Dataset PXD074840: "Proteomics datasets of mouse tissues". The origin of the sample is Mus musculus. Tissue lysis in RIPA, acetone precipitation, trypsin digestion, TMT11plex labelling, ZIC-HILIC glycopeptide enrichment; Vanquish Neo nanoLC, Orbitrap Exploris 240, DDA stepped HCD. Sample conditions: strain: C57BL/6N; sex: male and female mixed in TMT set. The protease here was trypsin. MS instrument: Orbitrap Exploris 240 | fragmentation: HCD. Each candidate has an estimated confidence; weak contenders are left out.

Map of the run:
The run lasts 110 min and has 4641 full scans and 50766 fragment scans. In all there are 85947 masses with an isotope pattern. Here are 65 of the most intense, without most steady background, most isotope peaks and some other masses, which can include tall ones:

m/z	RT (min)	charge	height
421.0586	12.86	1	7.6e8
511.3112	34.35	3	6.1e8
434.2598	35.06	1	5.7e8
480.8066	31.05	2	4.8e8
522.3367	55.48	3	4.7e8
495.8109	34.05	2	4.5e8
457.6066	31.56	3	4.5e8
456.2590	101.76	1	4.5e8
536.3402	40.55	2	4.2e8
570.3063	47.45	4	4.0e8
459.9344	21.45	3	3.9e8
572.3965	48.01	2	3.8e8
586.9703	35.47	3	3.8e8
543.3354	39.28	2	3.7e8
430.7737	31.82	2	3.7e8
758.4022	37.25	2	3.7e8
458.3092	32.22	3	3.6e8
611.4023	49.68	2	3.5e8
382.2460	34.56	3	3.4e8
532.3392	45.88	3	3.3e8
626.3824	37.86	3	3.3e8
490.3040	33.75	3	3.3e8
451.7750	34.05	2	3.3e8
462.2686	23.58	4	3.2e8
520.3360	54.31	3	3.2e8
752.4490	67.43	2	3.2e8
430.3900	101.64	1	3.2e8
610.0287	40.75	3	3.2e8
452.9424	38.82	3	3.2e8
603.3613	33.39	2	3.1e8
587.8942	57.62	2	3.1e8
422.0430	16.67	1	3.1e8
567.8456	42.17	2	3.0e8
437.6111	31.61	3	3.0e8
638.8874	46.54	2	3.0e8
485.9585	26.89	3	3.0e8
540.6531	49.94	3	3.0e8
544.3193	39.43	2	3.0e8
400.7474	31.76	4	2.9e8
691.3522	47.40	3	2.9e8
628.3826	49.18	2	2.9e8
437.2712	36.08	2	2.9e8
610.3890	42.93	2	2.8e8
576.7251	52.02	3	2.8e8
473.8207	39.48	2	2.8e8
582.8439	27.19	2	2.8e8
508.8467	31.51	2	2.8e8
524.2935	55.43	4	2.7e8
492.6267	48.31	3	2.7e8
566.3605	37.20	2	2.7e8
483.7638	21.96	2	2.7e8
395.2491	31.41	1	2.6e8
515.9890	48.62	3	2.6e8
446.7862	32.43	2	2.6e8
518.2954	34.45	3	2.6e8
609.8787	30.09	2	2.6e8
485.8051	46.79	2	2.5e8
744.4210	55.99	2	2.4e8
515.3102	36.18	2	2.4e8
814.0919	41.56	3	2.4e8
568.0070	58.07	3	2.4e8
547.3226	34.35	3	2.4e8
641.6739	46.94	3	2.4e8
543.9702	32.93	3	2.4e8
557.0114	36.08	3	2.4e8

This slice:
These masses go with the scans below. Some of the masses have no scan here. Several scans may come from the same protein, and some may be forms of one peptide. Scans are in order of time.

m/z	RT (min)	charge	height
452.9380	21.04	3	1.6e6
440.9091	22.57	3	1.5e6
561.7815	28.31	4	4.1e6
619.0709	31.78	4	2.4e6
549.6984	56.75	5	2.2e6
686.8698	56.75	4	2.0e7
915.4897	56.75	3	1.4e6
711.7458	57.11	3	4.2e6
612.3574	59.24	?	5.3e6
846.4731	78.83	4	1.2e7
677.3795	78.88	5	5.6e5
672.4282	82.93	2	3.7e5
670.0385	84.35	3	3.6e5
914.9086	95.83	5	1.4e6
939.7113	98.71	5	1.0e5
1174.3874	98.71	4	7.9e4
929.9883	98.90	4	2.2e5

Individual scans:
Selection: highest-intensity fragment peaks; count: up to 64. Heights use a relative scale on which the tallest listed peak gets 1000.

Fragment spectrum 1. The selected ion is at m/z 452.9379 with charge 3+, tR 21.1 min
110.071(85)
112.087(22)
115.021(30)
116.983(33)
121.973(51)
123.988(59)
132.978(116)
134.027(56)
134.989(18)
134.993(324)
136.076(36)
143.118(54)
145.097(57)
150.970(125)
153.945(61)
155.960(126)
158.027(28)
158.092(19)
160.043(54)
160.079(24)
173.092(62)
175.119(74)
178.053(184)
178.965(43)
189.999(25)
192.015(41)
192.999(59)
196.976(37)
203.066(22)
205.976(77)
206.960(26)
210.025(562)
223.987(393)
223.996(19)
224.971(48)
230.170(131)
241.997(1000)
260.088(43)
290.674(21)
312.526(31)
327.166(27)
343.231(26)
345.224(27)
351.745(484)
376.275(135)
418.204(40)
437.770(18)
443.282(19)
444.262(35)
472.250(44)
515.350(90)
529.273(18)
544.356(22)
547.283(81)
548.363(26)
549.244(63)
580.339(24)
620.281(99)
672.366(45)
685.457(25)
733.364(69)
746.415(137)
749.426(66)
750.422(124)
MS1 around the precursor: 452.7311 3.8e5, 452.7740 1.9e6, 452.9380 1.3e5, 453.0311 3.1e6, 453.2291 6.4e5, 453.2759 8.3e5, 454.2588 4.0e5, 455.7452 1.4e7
Annotated peaks:
ion	m/z
y1	376.275
b3	443.282
b4	580.339
b4(2+)	290.674
Imm-H	110.071
whole tag	230.170
Top hit: (tmt)-VGGHVTSNK(tmt)
Probability correct: 0.90

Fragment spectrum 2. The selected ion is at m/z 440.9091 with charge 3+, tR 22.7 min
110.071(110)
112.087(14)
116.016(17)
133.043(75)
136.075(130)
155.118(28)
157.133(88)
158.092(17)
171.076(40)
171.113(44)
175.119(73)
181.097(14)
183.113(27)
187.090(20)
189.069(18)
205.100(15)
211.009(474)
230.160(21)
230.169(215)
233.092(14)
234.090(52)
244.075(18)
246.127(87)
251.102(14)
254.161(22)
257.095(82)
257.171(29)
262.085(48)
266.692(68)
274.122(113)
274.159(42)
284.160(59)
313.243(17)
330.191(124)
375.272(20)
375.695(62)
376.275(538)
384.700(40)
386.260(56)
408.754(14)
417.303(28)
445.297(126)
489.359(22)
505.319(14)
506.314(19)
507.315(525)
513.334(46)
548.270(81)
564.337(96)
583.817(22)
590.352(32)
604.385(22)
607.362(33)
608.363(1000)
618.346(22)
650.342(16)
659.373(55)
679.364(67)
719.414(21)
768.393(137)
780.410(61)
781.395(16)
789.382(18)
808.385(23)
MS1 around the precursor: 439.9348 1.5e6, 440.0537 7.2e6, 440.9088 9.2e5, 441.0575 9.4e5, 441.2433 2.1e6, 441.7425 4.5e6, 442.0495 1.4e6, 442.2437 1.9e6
Annotated peaks:
ion	m/z
y1	376.275
y2	513.334
y2(2+)	257.171
b3	548.270
b5	808.385
y3-NH3	659.373
y3-NH3(2+)	330.191
Imm-H	110.071
Imm-C(cam)	133.043
Imm-Y	136.075
whole tag	230.169
Top hit: (tmt)-TC(cam)GPYHK(tmt)
Probability correct: 0.90

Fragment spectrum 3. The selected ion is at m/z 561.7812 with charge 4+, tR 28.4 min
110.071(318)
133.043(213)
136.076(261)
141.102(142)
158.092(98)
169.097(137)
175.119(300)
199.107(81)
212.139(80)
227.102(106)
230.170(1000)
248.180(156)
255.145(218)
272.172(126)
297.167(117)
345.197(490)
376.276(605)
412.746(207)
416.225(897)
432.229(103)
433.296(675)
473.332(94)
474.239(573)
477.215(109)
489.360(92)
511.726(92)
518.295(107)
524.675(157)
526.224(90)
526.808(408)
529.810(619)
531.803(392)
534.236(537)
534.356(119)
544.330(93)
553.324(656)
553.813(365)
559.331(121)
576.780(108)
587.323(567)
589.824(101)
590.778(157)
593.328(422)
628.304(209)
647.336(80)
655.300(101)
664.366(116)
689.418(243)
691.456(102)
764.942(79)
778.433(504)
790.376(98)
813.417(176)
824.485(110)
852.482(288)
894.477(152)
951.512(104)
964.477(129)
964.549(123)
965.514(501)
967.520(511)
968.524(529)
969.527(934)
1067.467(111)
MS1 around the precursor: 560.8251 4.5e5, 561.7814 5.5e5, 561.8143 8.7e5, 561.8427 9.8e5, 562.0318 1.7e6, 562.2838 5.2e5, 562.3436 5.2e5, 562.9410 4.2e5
Annotated peaks:
ion	m/z
y1	376.276
y2	433.296
y3	593.328
y3(2+)	297.167
y4	664.366
b9(2+)	477.215
b10	1067.467
b10(2+)	534.236
b11(2+)	590.778
b12(2+)	655.300
y4-NH3	647.336
Imm-H	110.071
Imm-C(cam)	133.043
Imm-Y	136.076
whole tag	230.170
Top hit: TGVHHYSGNNIELGTAC(cam)GK(tmt)
Probability correct: 0.90

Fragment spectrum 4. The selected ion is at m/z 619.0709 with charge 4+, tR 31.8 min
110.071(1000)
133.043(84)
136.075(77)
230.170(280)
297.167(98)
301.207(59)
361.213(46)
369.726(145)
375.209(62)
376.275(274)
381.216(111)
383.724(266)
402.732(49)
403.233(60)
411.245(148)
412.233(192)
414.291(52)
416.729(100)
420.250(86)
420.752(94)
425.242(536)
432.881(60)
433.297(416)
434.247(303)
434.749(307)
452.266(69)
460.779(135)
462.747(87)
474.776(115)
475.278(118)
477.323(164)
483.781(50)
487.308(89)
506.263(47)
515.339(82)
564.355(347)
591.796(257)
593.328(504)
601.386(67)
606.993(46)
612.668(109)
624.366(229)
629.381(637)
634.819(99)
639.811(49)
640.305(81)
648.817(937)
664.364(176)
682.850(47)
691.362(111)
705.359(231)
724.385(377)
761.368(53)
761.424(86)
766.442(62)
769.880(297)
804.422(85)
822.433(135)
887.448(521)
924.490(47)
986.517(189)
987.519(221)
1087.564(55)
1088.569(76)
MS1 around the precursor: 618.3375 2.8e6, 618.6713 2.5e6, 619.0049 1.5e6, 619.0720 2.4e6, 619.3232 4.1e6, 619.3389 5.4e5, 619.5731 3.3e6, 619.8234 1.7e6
Compared with scan 3, the neutral mass is about 229.16 Da heavier. Recurring here: scan 3's y1, y2, y3, y3(2+) and y4. Moved by the same mass, divided by the ion's charge: that scan's b9(2+) to 591.796, b10(2+) to 648.817, b11(2+) to 705.359, b12(2+) to 769.880.
Annotated peaks:
ion	m/z
y1	376.275
y2	433.297
y3	593.328
y3(2+)	297.167
y4	664.364
y6	822.433
b3	487.308
b4	624.366
b5	761.424
b5(2+)	381.216
b6	924.490
b6(2+)	462.747
b7(2+)	506.263
b9(2+)	591.796
b10(2+)	648.817
b10(3+)	432.881
b11(2+)	705.359
b12(2+)	769.880
y6-H2O	804.422
b10-H2O(2+)	639.811
b10-NH3(2+)	640.305
b12-NH3(2+)	761.368
Imm-H	110.071
Imm-C(cam)	133.043
Imm-Y	136.075
whole tag	230.170
Top hit: (tmt)-TGVHHYSGNNIELGTAC(cam)GK(tmt)
Probability correct: 0.99
Probably co-isolated: (tmt)-ALTNHTVYC(cam)STK(tmt) (3+, m/z 618.34): b2 414.291, y2 477.323, b3 515.339, y3 564.355, b4 629.381, y4 724.385, b5 766.442, y5 887.448, y6 986.517, y7 1087.564

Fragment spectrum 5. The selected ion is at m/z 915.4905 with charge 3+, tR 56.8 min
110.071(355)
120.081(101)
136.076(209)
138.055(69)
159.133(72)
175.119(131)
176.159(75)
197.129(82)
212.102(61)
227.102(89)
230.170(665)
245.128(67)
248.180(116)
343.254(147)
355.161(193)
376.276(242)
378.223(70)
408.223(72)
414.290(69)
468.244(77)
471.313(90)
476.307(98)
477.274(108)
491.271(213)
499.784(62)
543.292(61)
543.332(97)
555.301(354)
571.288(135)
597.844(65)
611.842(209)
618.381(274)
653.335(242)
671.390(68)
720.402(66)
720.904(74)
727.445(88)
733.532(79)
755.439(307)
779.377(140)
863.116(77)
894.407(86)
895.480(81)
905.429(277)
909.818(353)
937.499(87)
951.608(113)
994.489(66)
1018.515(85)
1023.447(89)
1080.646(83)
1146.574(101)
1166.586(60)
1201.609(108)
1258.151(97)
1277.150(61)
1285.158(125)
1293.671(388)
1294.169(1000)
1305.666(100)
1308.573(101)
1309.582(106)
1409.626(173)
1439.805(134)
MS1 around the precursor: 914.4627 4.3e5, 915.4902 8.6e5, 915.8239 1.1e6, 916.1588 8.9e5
Annotated peaks:
ion	m/z
y1	376.276
y2	733.532
y4	951.608
y4(2+)	476.307
y5	1080.646
y8	1439.805
y8(2+)	720.402
y11(2+)	937.499
y16(2+)	1201.609
b1	343.254
b2	414.290
b3	543.332
b4	671.390
b9	1305.666
b9(2+)	653.335
precursor-NH3(3+)	909.818
Imm-Y	136.076
whole tag	230.170
y8(2+) isotope	720.904
Top hit: (tmt)-LAEQAERYDEMVESMK(tmt)K(tmt)
Probability correct: 0.99

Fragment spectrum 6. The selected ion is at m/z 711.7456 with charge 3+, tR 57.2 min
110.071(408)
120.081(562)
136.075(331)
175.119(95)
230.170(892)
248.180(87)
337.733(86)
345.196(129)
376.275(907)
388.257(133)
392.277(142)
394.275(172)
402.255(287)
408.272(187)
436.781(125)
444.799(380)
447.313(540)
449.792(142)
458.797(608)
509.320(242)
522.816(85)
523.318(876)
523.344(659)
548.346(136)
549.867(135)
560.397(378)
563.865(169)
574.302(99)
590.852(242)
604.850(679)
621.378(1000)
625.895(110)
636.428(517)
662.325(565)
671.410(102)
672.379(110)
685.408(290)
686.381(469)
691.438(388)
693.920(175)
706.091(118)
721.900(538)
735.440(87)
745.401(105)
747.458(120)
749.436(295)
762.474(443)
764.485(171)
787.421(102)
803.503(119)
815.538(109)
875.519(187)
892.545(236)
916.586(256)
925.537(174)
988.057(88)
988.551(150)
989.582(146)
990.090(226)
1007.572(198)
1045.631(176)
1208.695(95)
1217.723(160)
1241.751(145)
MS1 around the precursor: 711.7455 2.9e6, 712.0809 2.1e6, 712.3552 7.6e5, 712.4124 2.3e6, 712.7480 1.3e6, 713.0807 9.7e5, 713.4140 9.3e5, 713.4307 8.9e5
Annotated peaks:
ion	m/z
y1	376.275
y2	447.313
y3	560.397
y4	691.438
y5	762.474
y6	925.537
b2(2+)	337.733
b3	803.503
b3(2+)	402.255
b4	916.586
b4(2+)	458.797
b5	1045.631
b5(2+)	523.318
b6	1208.695
b6(2+)	604.850
b7(2+)	686.381
b8(2+)	721.900
b9(2+)	787.421
b4-H2O(2+)	449.792
Imm-Y	136.075
whole tag	230.170
Top hit: (tmt)-K(tmt)SEIEYYAMLAK(tmt)
Probability correct: 0.99

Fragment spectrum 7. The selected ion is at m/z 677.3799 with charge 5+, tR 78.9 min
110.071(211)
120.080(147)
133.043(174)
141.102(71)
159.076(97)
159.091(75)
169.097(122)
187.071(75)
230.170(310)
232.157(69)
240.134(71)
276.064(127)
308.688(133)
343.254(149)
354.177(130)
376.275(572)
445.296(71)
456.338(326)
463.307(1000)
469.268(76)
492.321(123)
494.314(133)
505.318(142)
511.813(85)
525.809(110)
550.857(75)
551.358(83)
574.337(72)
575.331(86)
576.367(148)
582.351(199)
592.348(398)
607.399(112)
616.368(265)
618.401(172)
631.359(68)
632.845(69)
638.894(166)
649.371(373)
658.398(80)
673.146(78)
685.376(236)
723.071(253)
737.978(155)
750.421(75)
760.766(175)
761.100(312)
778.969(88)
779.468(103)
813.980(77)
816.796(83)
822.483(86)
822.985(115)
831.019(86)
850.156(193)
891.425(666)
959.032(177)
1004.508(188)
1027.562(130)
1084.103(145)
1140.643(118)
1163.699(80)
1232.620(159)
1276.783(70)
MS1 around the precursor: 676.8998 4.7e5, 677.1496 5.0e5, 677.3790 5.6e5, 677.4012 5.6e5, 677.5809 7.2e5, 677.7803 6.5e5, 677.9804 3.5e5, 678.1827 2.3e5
Annotated peaks:
ion	m/z
y1	376.275
y2	463.307
y2(2+)	232.157
y3	592.348
y4	649.371
y5	750.421
b1	343.254
b2	456.338
b3	616.368
b5	891.425
b6	1004.508
b8	1232.620
b12(2+)	959.032
b13(2+)	1027.562
b13(3+)	685.376
b14(2+)	1084.103
b14(3+)	723.071
b15(2+)	1140.643
b15(3+)	760.766
b17(3+)	816.796
y2-H2O	445.296
y3-H2O	574.337
y4-H2O	631.359
int PA-CO	141.102
int TG	159.076
int PA	169.097
int GE	187.071
int PAA	240.134
int C(cam)D	276.064
int PAAN	354.177
Imm-H	110.071
Imm-C(cam)	133.043
whole tag	230.170
b15(3+) isotope	761.100
Top hit: (tmt)-LIC(cam)C(cam)DILDVLDK(tmt)HLIPAANTGESK(tmt)
Probability correct: 0.99

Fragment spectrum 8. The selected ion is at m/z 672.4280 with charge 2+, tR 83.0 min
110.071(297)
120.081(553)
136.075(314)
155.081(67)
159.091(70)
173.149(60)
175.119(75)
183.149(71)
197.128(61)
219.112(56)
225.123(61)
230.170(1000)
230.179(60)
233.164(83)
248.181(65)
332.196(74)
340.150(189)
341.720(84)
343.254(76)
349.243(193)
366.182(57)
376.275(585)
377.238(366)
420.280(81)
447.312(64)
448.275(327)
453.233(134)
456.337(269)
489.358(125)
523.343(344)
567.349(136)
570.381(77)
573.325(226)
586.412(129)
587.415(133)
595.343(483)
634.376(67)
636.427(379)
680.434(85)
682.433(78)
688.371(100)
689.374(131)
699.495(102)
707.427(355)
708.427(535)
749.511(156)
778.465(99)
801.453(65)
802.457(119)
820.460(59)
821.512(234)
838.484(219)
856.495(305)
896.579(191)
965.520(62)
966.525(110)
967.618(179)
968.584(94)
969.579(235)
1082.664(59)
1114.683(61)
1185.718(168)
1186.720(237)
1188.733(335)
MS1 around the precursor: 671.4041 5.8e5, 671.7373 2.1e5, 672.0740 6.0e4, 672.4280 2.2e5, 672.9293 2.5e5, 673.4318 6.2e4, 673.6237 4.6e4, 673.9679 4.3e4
Annotated peaks:
ion	m/z
y1	376.275
y2	523.343
y3	636.427
y4	749.511
y5	896.579
y6	967.618
b1	377.238
b2	448.275
b3	595.343
b4	708.427
b5	821.512
b6	968.584
a1	349.243
a2	420.280
a3	567.349
a4	680.434
int AF	219.112
int AFL	332.196
Imm-F	120.081
whole tag	230.170
Top hit: (tmt)-FAFLLFK(tmt)
Probability correct: 0.99

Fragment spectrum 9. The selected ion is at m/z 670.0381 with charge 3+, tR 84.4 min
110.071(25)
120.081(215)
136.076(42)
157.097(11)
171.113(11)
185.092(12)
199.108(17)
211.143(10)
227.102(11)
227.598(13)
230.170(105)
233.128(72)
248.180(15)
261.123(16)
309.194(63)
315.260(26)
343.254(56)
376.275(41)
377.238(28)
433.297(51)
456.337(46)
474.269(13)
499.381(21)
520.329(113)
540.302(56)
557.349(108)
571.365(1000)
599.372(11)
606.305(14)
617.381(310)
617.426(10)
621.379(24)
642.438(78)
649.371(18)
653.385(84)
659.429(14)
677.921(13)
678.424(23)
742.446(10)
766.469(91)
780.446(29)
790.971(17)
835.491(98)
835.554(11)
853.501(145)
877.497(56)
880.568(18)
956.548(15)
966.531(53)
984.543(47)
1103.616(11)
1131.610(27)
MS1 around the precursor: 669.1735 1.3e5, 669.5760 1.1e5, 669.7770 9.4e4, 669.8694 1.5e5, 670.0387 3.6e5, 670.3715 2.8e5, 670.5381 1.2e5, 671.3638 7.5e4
Annotated peaks:
ion	m/z
y1	376.275
y2	433.297
y3	520.329
y4	617.381
y4(2+)	309.194
y5	780.446
y6	877.497
b1	377.238
b2	540.302
b3	653.385
b4	766.469
b5	853.501
b6	984.543
b7	1131.610
y4-H2O	599.372
b5-H2O	835.491
b6-H2O	966.531
a6	956.548
a7	1103.616
int PS-CO	157.097
int PS	185.092
int PY-CO	233.128
int PY	261.123
Imm-F	120.081
Imm-Y	136.076
whole tag	230.170
Top hit: (tmt)-FYLLSMFPYPSGK(tmt)
Probability correct: 0.99

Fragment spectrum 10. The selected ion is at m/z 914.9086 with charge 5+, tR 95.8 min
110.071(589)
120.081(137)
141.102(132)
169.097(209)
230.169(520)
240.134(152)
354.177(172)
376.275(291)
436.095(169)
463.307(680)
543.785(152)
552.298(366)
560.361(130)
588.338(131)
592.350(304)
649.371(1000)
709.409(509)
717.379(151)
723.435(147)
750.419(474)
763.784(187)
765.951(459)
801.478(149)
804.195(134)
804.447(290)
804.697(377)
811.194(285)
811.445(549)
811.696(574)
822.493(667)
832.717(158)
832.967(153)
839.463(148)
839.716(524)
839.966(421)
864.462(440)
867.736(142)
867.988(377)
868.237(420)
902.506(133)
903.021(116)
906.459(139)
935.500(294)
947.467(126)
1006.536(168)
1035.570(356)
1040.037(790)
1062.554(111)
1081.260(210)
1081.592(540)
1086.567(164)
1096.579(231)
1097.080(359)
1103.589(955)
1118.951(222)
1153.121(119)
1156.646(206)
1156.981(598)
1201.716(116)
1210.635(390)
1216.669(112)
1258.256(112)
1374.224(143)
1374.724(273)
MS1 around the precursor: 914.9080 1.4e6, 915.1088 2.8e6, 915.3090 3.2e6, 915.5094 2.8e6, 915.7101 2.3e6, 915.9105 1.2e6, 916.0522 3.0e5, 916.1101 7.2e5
Compared with scan 7, this peptide measures about 1187.64 Da heavier. Recurring here: that scan's y1, y2, y3, y4 and y5. Shifted by that mass, divided by the ion's charge: that scan's b13(3+) to 1081.260 (b21(3+) here), b14(3+) to 1118.951 (b22(3+) here), b15(3+) to 1156.646 (b23(3+) here).
Annotated peaks:
ion	m/z
y1	376.275
y2	463.307
y3	592.350
y4	649.371
y5	750.419
y6	864.462
y7	935.500
y8	1006.536
y9	1103.589
y9(2+)	552.298
y10	1216.669
b3	588.338
b4	717.379
b6	947.467
b8(2+)	709.409
b9(2+)	765.951
b10(2+)	822.493
b11(2+)	902.506
b13(2+)	1040.037
b14(2+)	1096.579
b15(2+)	1153.121
b16(2+)	1210.635
b19(2+)	1374.224
b20(3+)	1035.570
b21(3+)	1081.260
b22(3+)	1118.951
b23(3+)	1156.646
y9-NH3	1086.567
y9-NH3(2+)	543.785
int PA-CO	141.102
int PA	169.097
int PAA	240.134
int PAAN	354.177
int C(cam)C(cam)D	436.095
int LDK(tmt)H	723.435
Imm-H	110.071
whole tag	230.169
b21(3+) isotope	1081.592
b14(2+) isotope	1097.080
b23(3+) isotope	1156.981
b19(2+) isotope	1374.724
Top hit: (tmt)-QMVETELK(tmt)LIC(cam)C(cam)DILDVLDK(tmt)HLIPAANTGESK(tmt)
Probability correct: 0.99

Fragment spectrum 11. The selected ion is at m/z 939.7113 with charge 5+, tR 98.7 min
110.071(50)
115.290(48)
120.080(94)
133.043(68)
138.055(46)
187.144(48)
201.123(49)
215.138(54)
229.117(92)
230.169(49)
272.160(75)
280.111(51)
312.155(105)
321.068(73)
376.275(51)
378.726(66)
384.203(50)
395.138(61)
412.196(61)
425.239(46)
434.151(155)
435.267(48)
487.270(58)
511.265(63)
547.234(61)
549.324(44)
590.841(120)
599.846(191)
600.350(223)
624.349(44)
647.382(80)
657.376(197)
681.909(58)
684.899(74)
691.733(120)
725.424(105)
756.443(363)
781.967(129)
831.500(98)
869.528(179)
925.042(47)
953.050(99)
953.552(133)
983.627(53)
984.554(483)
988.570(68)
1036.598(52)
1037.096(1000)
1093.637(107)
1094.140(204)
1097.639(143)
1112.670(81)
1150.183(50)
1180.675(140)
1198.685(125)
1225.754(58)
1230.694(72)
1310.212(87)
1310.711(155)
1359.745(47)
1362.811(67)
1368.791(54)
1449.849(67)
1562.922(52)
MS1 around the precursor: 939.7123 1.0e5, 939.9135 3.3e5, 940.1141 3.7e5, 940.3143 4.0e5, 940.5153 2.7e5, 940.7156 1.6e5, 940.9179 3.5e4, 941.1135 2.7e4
Annotated peaks:
ion	m/z
y1	376.275
y4	983.627
y5	1112.670
y6	1225.754
y7	1362.811
y7(2+)	681.909
y8	1449.849
y8(2+)	725.424
y9	1562.922
y9(2+)	781.967
y10(2+)	831.500
y12(2+)	953.050
y13(2+)	988.570
y14(2+)	1037.096
y14(3+)	691.733
y15(2+)	1093.637
y16(2+)	1150.183
y18(2+)	1310.212
y19(2+)	1359.745
b2	487.270
b3	600.350
b4	657.376
b5	756.443
b6	869.528
b7	984.554
b8	1097.639
b9	1198.685
b11	1368.791
b9-H2O	1180.675
int IT-CO	187.144
int LS	201.123
int IT	215.138
int LD	229.117
int TIG	272.160
int C(cam)C(cam)	321.068
int SC(cam)F	395.138
int PAGW	412.196
int C(cam)C(cam)L	434.151
int PAGWV	511.265
int C(cam)C(cam)LL	547.234
int PAGWVL	624.349
Imm-H	110.071
Imm-F	120.080
Imm-C(cam)	133.043
whole tag	230.169
y12(2+) isotope	953.552
y15(2+) isotope	1094.140
y18(2+) isotope	1310.711
Top hit: (tmt)-EQLGVLDITIGLTSC(cam)FVC(cam)C(cam)LLPAGWVLSHLESYK(tmt)K(tmt)
Probability correct: 0.99

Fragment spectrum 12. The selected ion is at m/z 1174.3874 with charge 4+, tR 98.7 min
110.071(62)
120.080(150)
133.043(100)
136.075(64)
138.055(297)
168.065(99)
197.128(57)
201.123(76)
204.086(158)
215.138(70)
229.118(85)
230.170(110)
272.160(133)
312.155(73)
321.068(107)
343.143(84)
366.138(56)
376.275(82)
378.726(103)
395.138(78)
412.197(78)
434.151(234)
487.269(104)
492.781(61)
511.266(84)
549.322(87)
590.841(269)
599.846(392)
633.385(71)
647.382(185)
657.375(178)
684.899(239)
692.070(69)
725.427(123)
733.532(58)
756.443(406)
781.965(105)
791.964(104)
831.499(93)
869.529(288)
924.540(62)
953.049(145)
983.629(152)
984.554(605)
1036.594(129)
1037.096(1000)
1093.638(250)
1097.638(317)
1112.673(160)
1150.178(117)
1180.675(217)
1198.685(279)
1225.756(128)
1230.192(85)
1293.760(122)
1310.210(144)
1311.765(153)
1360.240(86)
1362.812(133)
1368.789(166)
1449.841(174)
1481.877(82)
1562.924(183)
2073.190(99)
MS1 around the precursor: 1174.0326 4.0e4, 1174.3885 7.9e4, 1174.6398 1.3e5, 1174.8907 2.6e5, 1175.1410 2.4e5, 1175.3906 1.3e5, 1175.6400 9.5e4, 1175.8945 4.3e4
The same neutral mass as scan 11, at another charge and at about the same time. Recurring here: scan 11's y9, y9(2+), y10(2+), y12(2+), y14(2+), y15(2+), y16(2+) and y18(2+).
Annotated peaks:
ion	m/z
y1	376.275
y2	733.532
y4	983.629
y5	1112.673
y6	1225.756
y7	1362.812
y8	1449.841
y8(2+)	725.427
y9	1562.924
y9(2+)	781.965
y10(2+)	831.499
y11(2+)	924.540
y12(2+)	953.049
y14	2073.190
y14(2+)	1037.096
y15(2+)	1093.638
y16(2+)	1150.178
y17(2+)	1230.192
y18(2+)	1310.210
b2	487.269
b4	657.375
b5	756.443
b6	869.529
b7	984.554
b8	1097.638
b9	1198.685
b10	1311.765
b11	1368.789
b12	1481.877
b9-H2O	1180.675
b10-H2O	1293.760
int IT-H2O	197.128
int LS	201.123
int IT	215.138
int LD	229.118
int TIG	272.160
int C(cam)C(cam)	321.068
int SC(cam)F	395.138
int PAGW	412.197
int C(cam)C(cam)L	434.151
int PAGWV	511.266
Imm-H	110.071
Imm-F	120.080
Imm-C(cam)	133.043
Imm-Y	136.075
whole tag	230.170
Top hit: (tmt)-EQLGVLDITIGLTSC(cam)FVC(cam)C(cam)LLPAGWVLSHLESYK(tmt)K(tmt)
Probability correct: 0.99

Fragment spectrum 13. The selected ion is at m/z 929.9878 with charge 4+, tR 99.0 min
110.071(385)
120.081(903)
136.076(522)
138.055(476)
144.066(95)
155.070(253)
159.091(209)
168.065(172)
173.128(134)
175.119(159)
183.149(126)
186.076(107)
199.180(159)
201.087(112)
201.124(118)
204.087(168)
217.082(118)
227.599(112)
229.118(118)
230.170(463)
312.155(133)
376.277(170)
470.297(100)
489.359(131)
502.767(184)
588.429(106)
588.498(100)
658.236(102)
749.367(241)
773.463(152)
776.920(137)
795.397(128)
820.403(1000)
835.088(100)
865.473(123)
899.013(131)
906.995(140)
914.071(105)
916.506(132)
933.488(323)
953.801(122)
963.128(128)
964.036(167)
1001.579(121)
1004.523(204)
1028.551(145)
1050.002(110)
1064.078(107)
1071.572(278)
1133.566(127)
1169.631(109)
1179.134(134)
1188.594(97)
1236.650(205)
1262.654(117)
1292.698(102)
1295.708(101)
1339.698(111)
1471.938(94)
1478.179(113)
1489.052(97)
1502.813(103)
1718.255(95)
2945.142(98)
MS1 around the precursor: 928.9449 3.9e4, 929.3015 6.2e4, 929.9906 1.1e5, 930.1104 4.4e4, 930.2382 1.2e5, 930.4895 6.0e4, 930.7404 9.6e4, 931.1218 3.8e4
Annotated peaks:
ion	m/z
y1	175.119
y6	773.463
y13(2+)	899.013
y16(2+)	1071.572
y20(2+)	1292.698
y25(3+)	1028.551
b5	749.367
b6	820.403
b7	933.488
b8	1004.523
b9	1133.566
y18-H2O(2+)	1169.631
Imm-F	120.081
Imm-Y	136.076
whole tag	230.170
Top hit: (tmt)-AAFDDAIAELDTLSEESYK(tmt)DSTLIMQLLR
Probability correct: 0.90

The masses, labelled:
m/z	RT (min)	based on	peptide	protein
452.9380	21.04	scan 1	(tmt)-VGGHVTSNK(tmt)	Lars2
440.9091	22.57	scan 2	(tmt)-TC(cam)GPYHK(tmt)	Mrpl38
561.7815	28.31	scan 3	TGVHHYSGNNIELGTAC(cam)GK(tmt)	Rpl30
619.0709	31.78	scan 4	(tmt)-TGVHHYSGNNIELGTAC(cam)GK(tmt)	Rpl30
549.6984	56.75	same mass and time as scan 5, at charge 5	(tmt)-LAEQAERYDEMVESMK(tmt)K(tmt)	Ywhae
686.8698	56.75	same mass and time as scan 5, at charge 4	(tmt)-LAEQAERYDEMVESMK(tmt)K(tmt)	Ywhae
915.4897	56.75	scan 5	(tmt)-LAEQAERYDEMVESMK(tmt)K(tmt)	Ywhae
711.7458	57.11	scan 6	(tmt)-K(tmt)SEIEYYAMLAK(tmt)	Rpl30
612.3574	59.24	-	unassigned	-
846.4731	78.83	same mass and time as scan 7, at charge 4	(tmt)-LIC(cam)C(cam)DILDVLDK(tmt)HLIPAANTGESK(tmt)	Ywhae
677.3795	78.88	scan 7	(tmt)-LIC(cam)C(cam)DILDVLDK(tmt)HLIPAANTGESK(tmt)	Ywhae
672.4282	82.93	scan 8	(tmt)-FAFLLFK(tmt)	Mrpl38
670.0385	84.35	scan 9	(tmt)-FYLLSMFPYPSGK(tmt)	Lars2
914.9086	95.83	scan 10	(tmt)-QMVETELK(tmt)LIC(cam)C(cam)DILDVLDK(tmt)HLIPAANTGESK(tmt)	Ywhae
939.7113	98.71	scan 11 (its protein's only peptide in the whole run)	(tmt)-EQLGVLDITIGLTSC(cam)FVC(cam)C(cam)LLPAGWVLSHLESYK(tmt)K(tmt)	Cox8a (rests on one peptide)
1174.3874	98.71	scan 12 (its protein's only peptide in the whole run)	(tmt)-EQLGVLDITIGLTSC(cam)FVC(cam)C(cam)LLPAGWVLSHLESYK(tmt)K(tmt)	Cox8a (rests on one peptide)
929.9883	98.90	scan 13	(tmt)-AAFDDAIAELDTLSEESYK(tmt)DSTLIMQLLR	Ywhae

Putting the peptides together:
- Scans 1 and 9: 2 peptides of Probable leucine--tRNA ligase, mitochondrial (Lars2, Q8VDC0). These scans cover residues 83-95 and 434-442 of its 902 residues.
- Scans 2 and 8: 2 peptides of Large ribosomal subunit protein mL38 (Mrpl38, Q8K2M0). These scans cover residues 142-148 and 268-274 of its 380 residues.
- Scans 3, 4 and 6: 2 peptides of Large ribosomal subunit protein eL30 (Rpl30, P62889). These scans cover residues 57-87 of its 115 residues.
- Scans 5, 7, 10 and 13: 4 peptides of 14-3-3 protein epsilon (Ywhae, P62259). These scans cover residues 13-29, 87-118 and 197-225 of its 255 residues.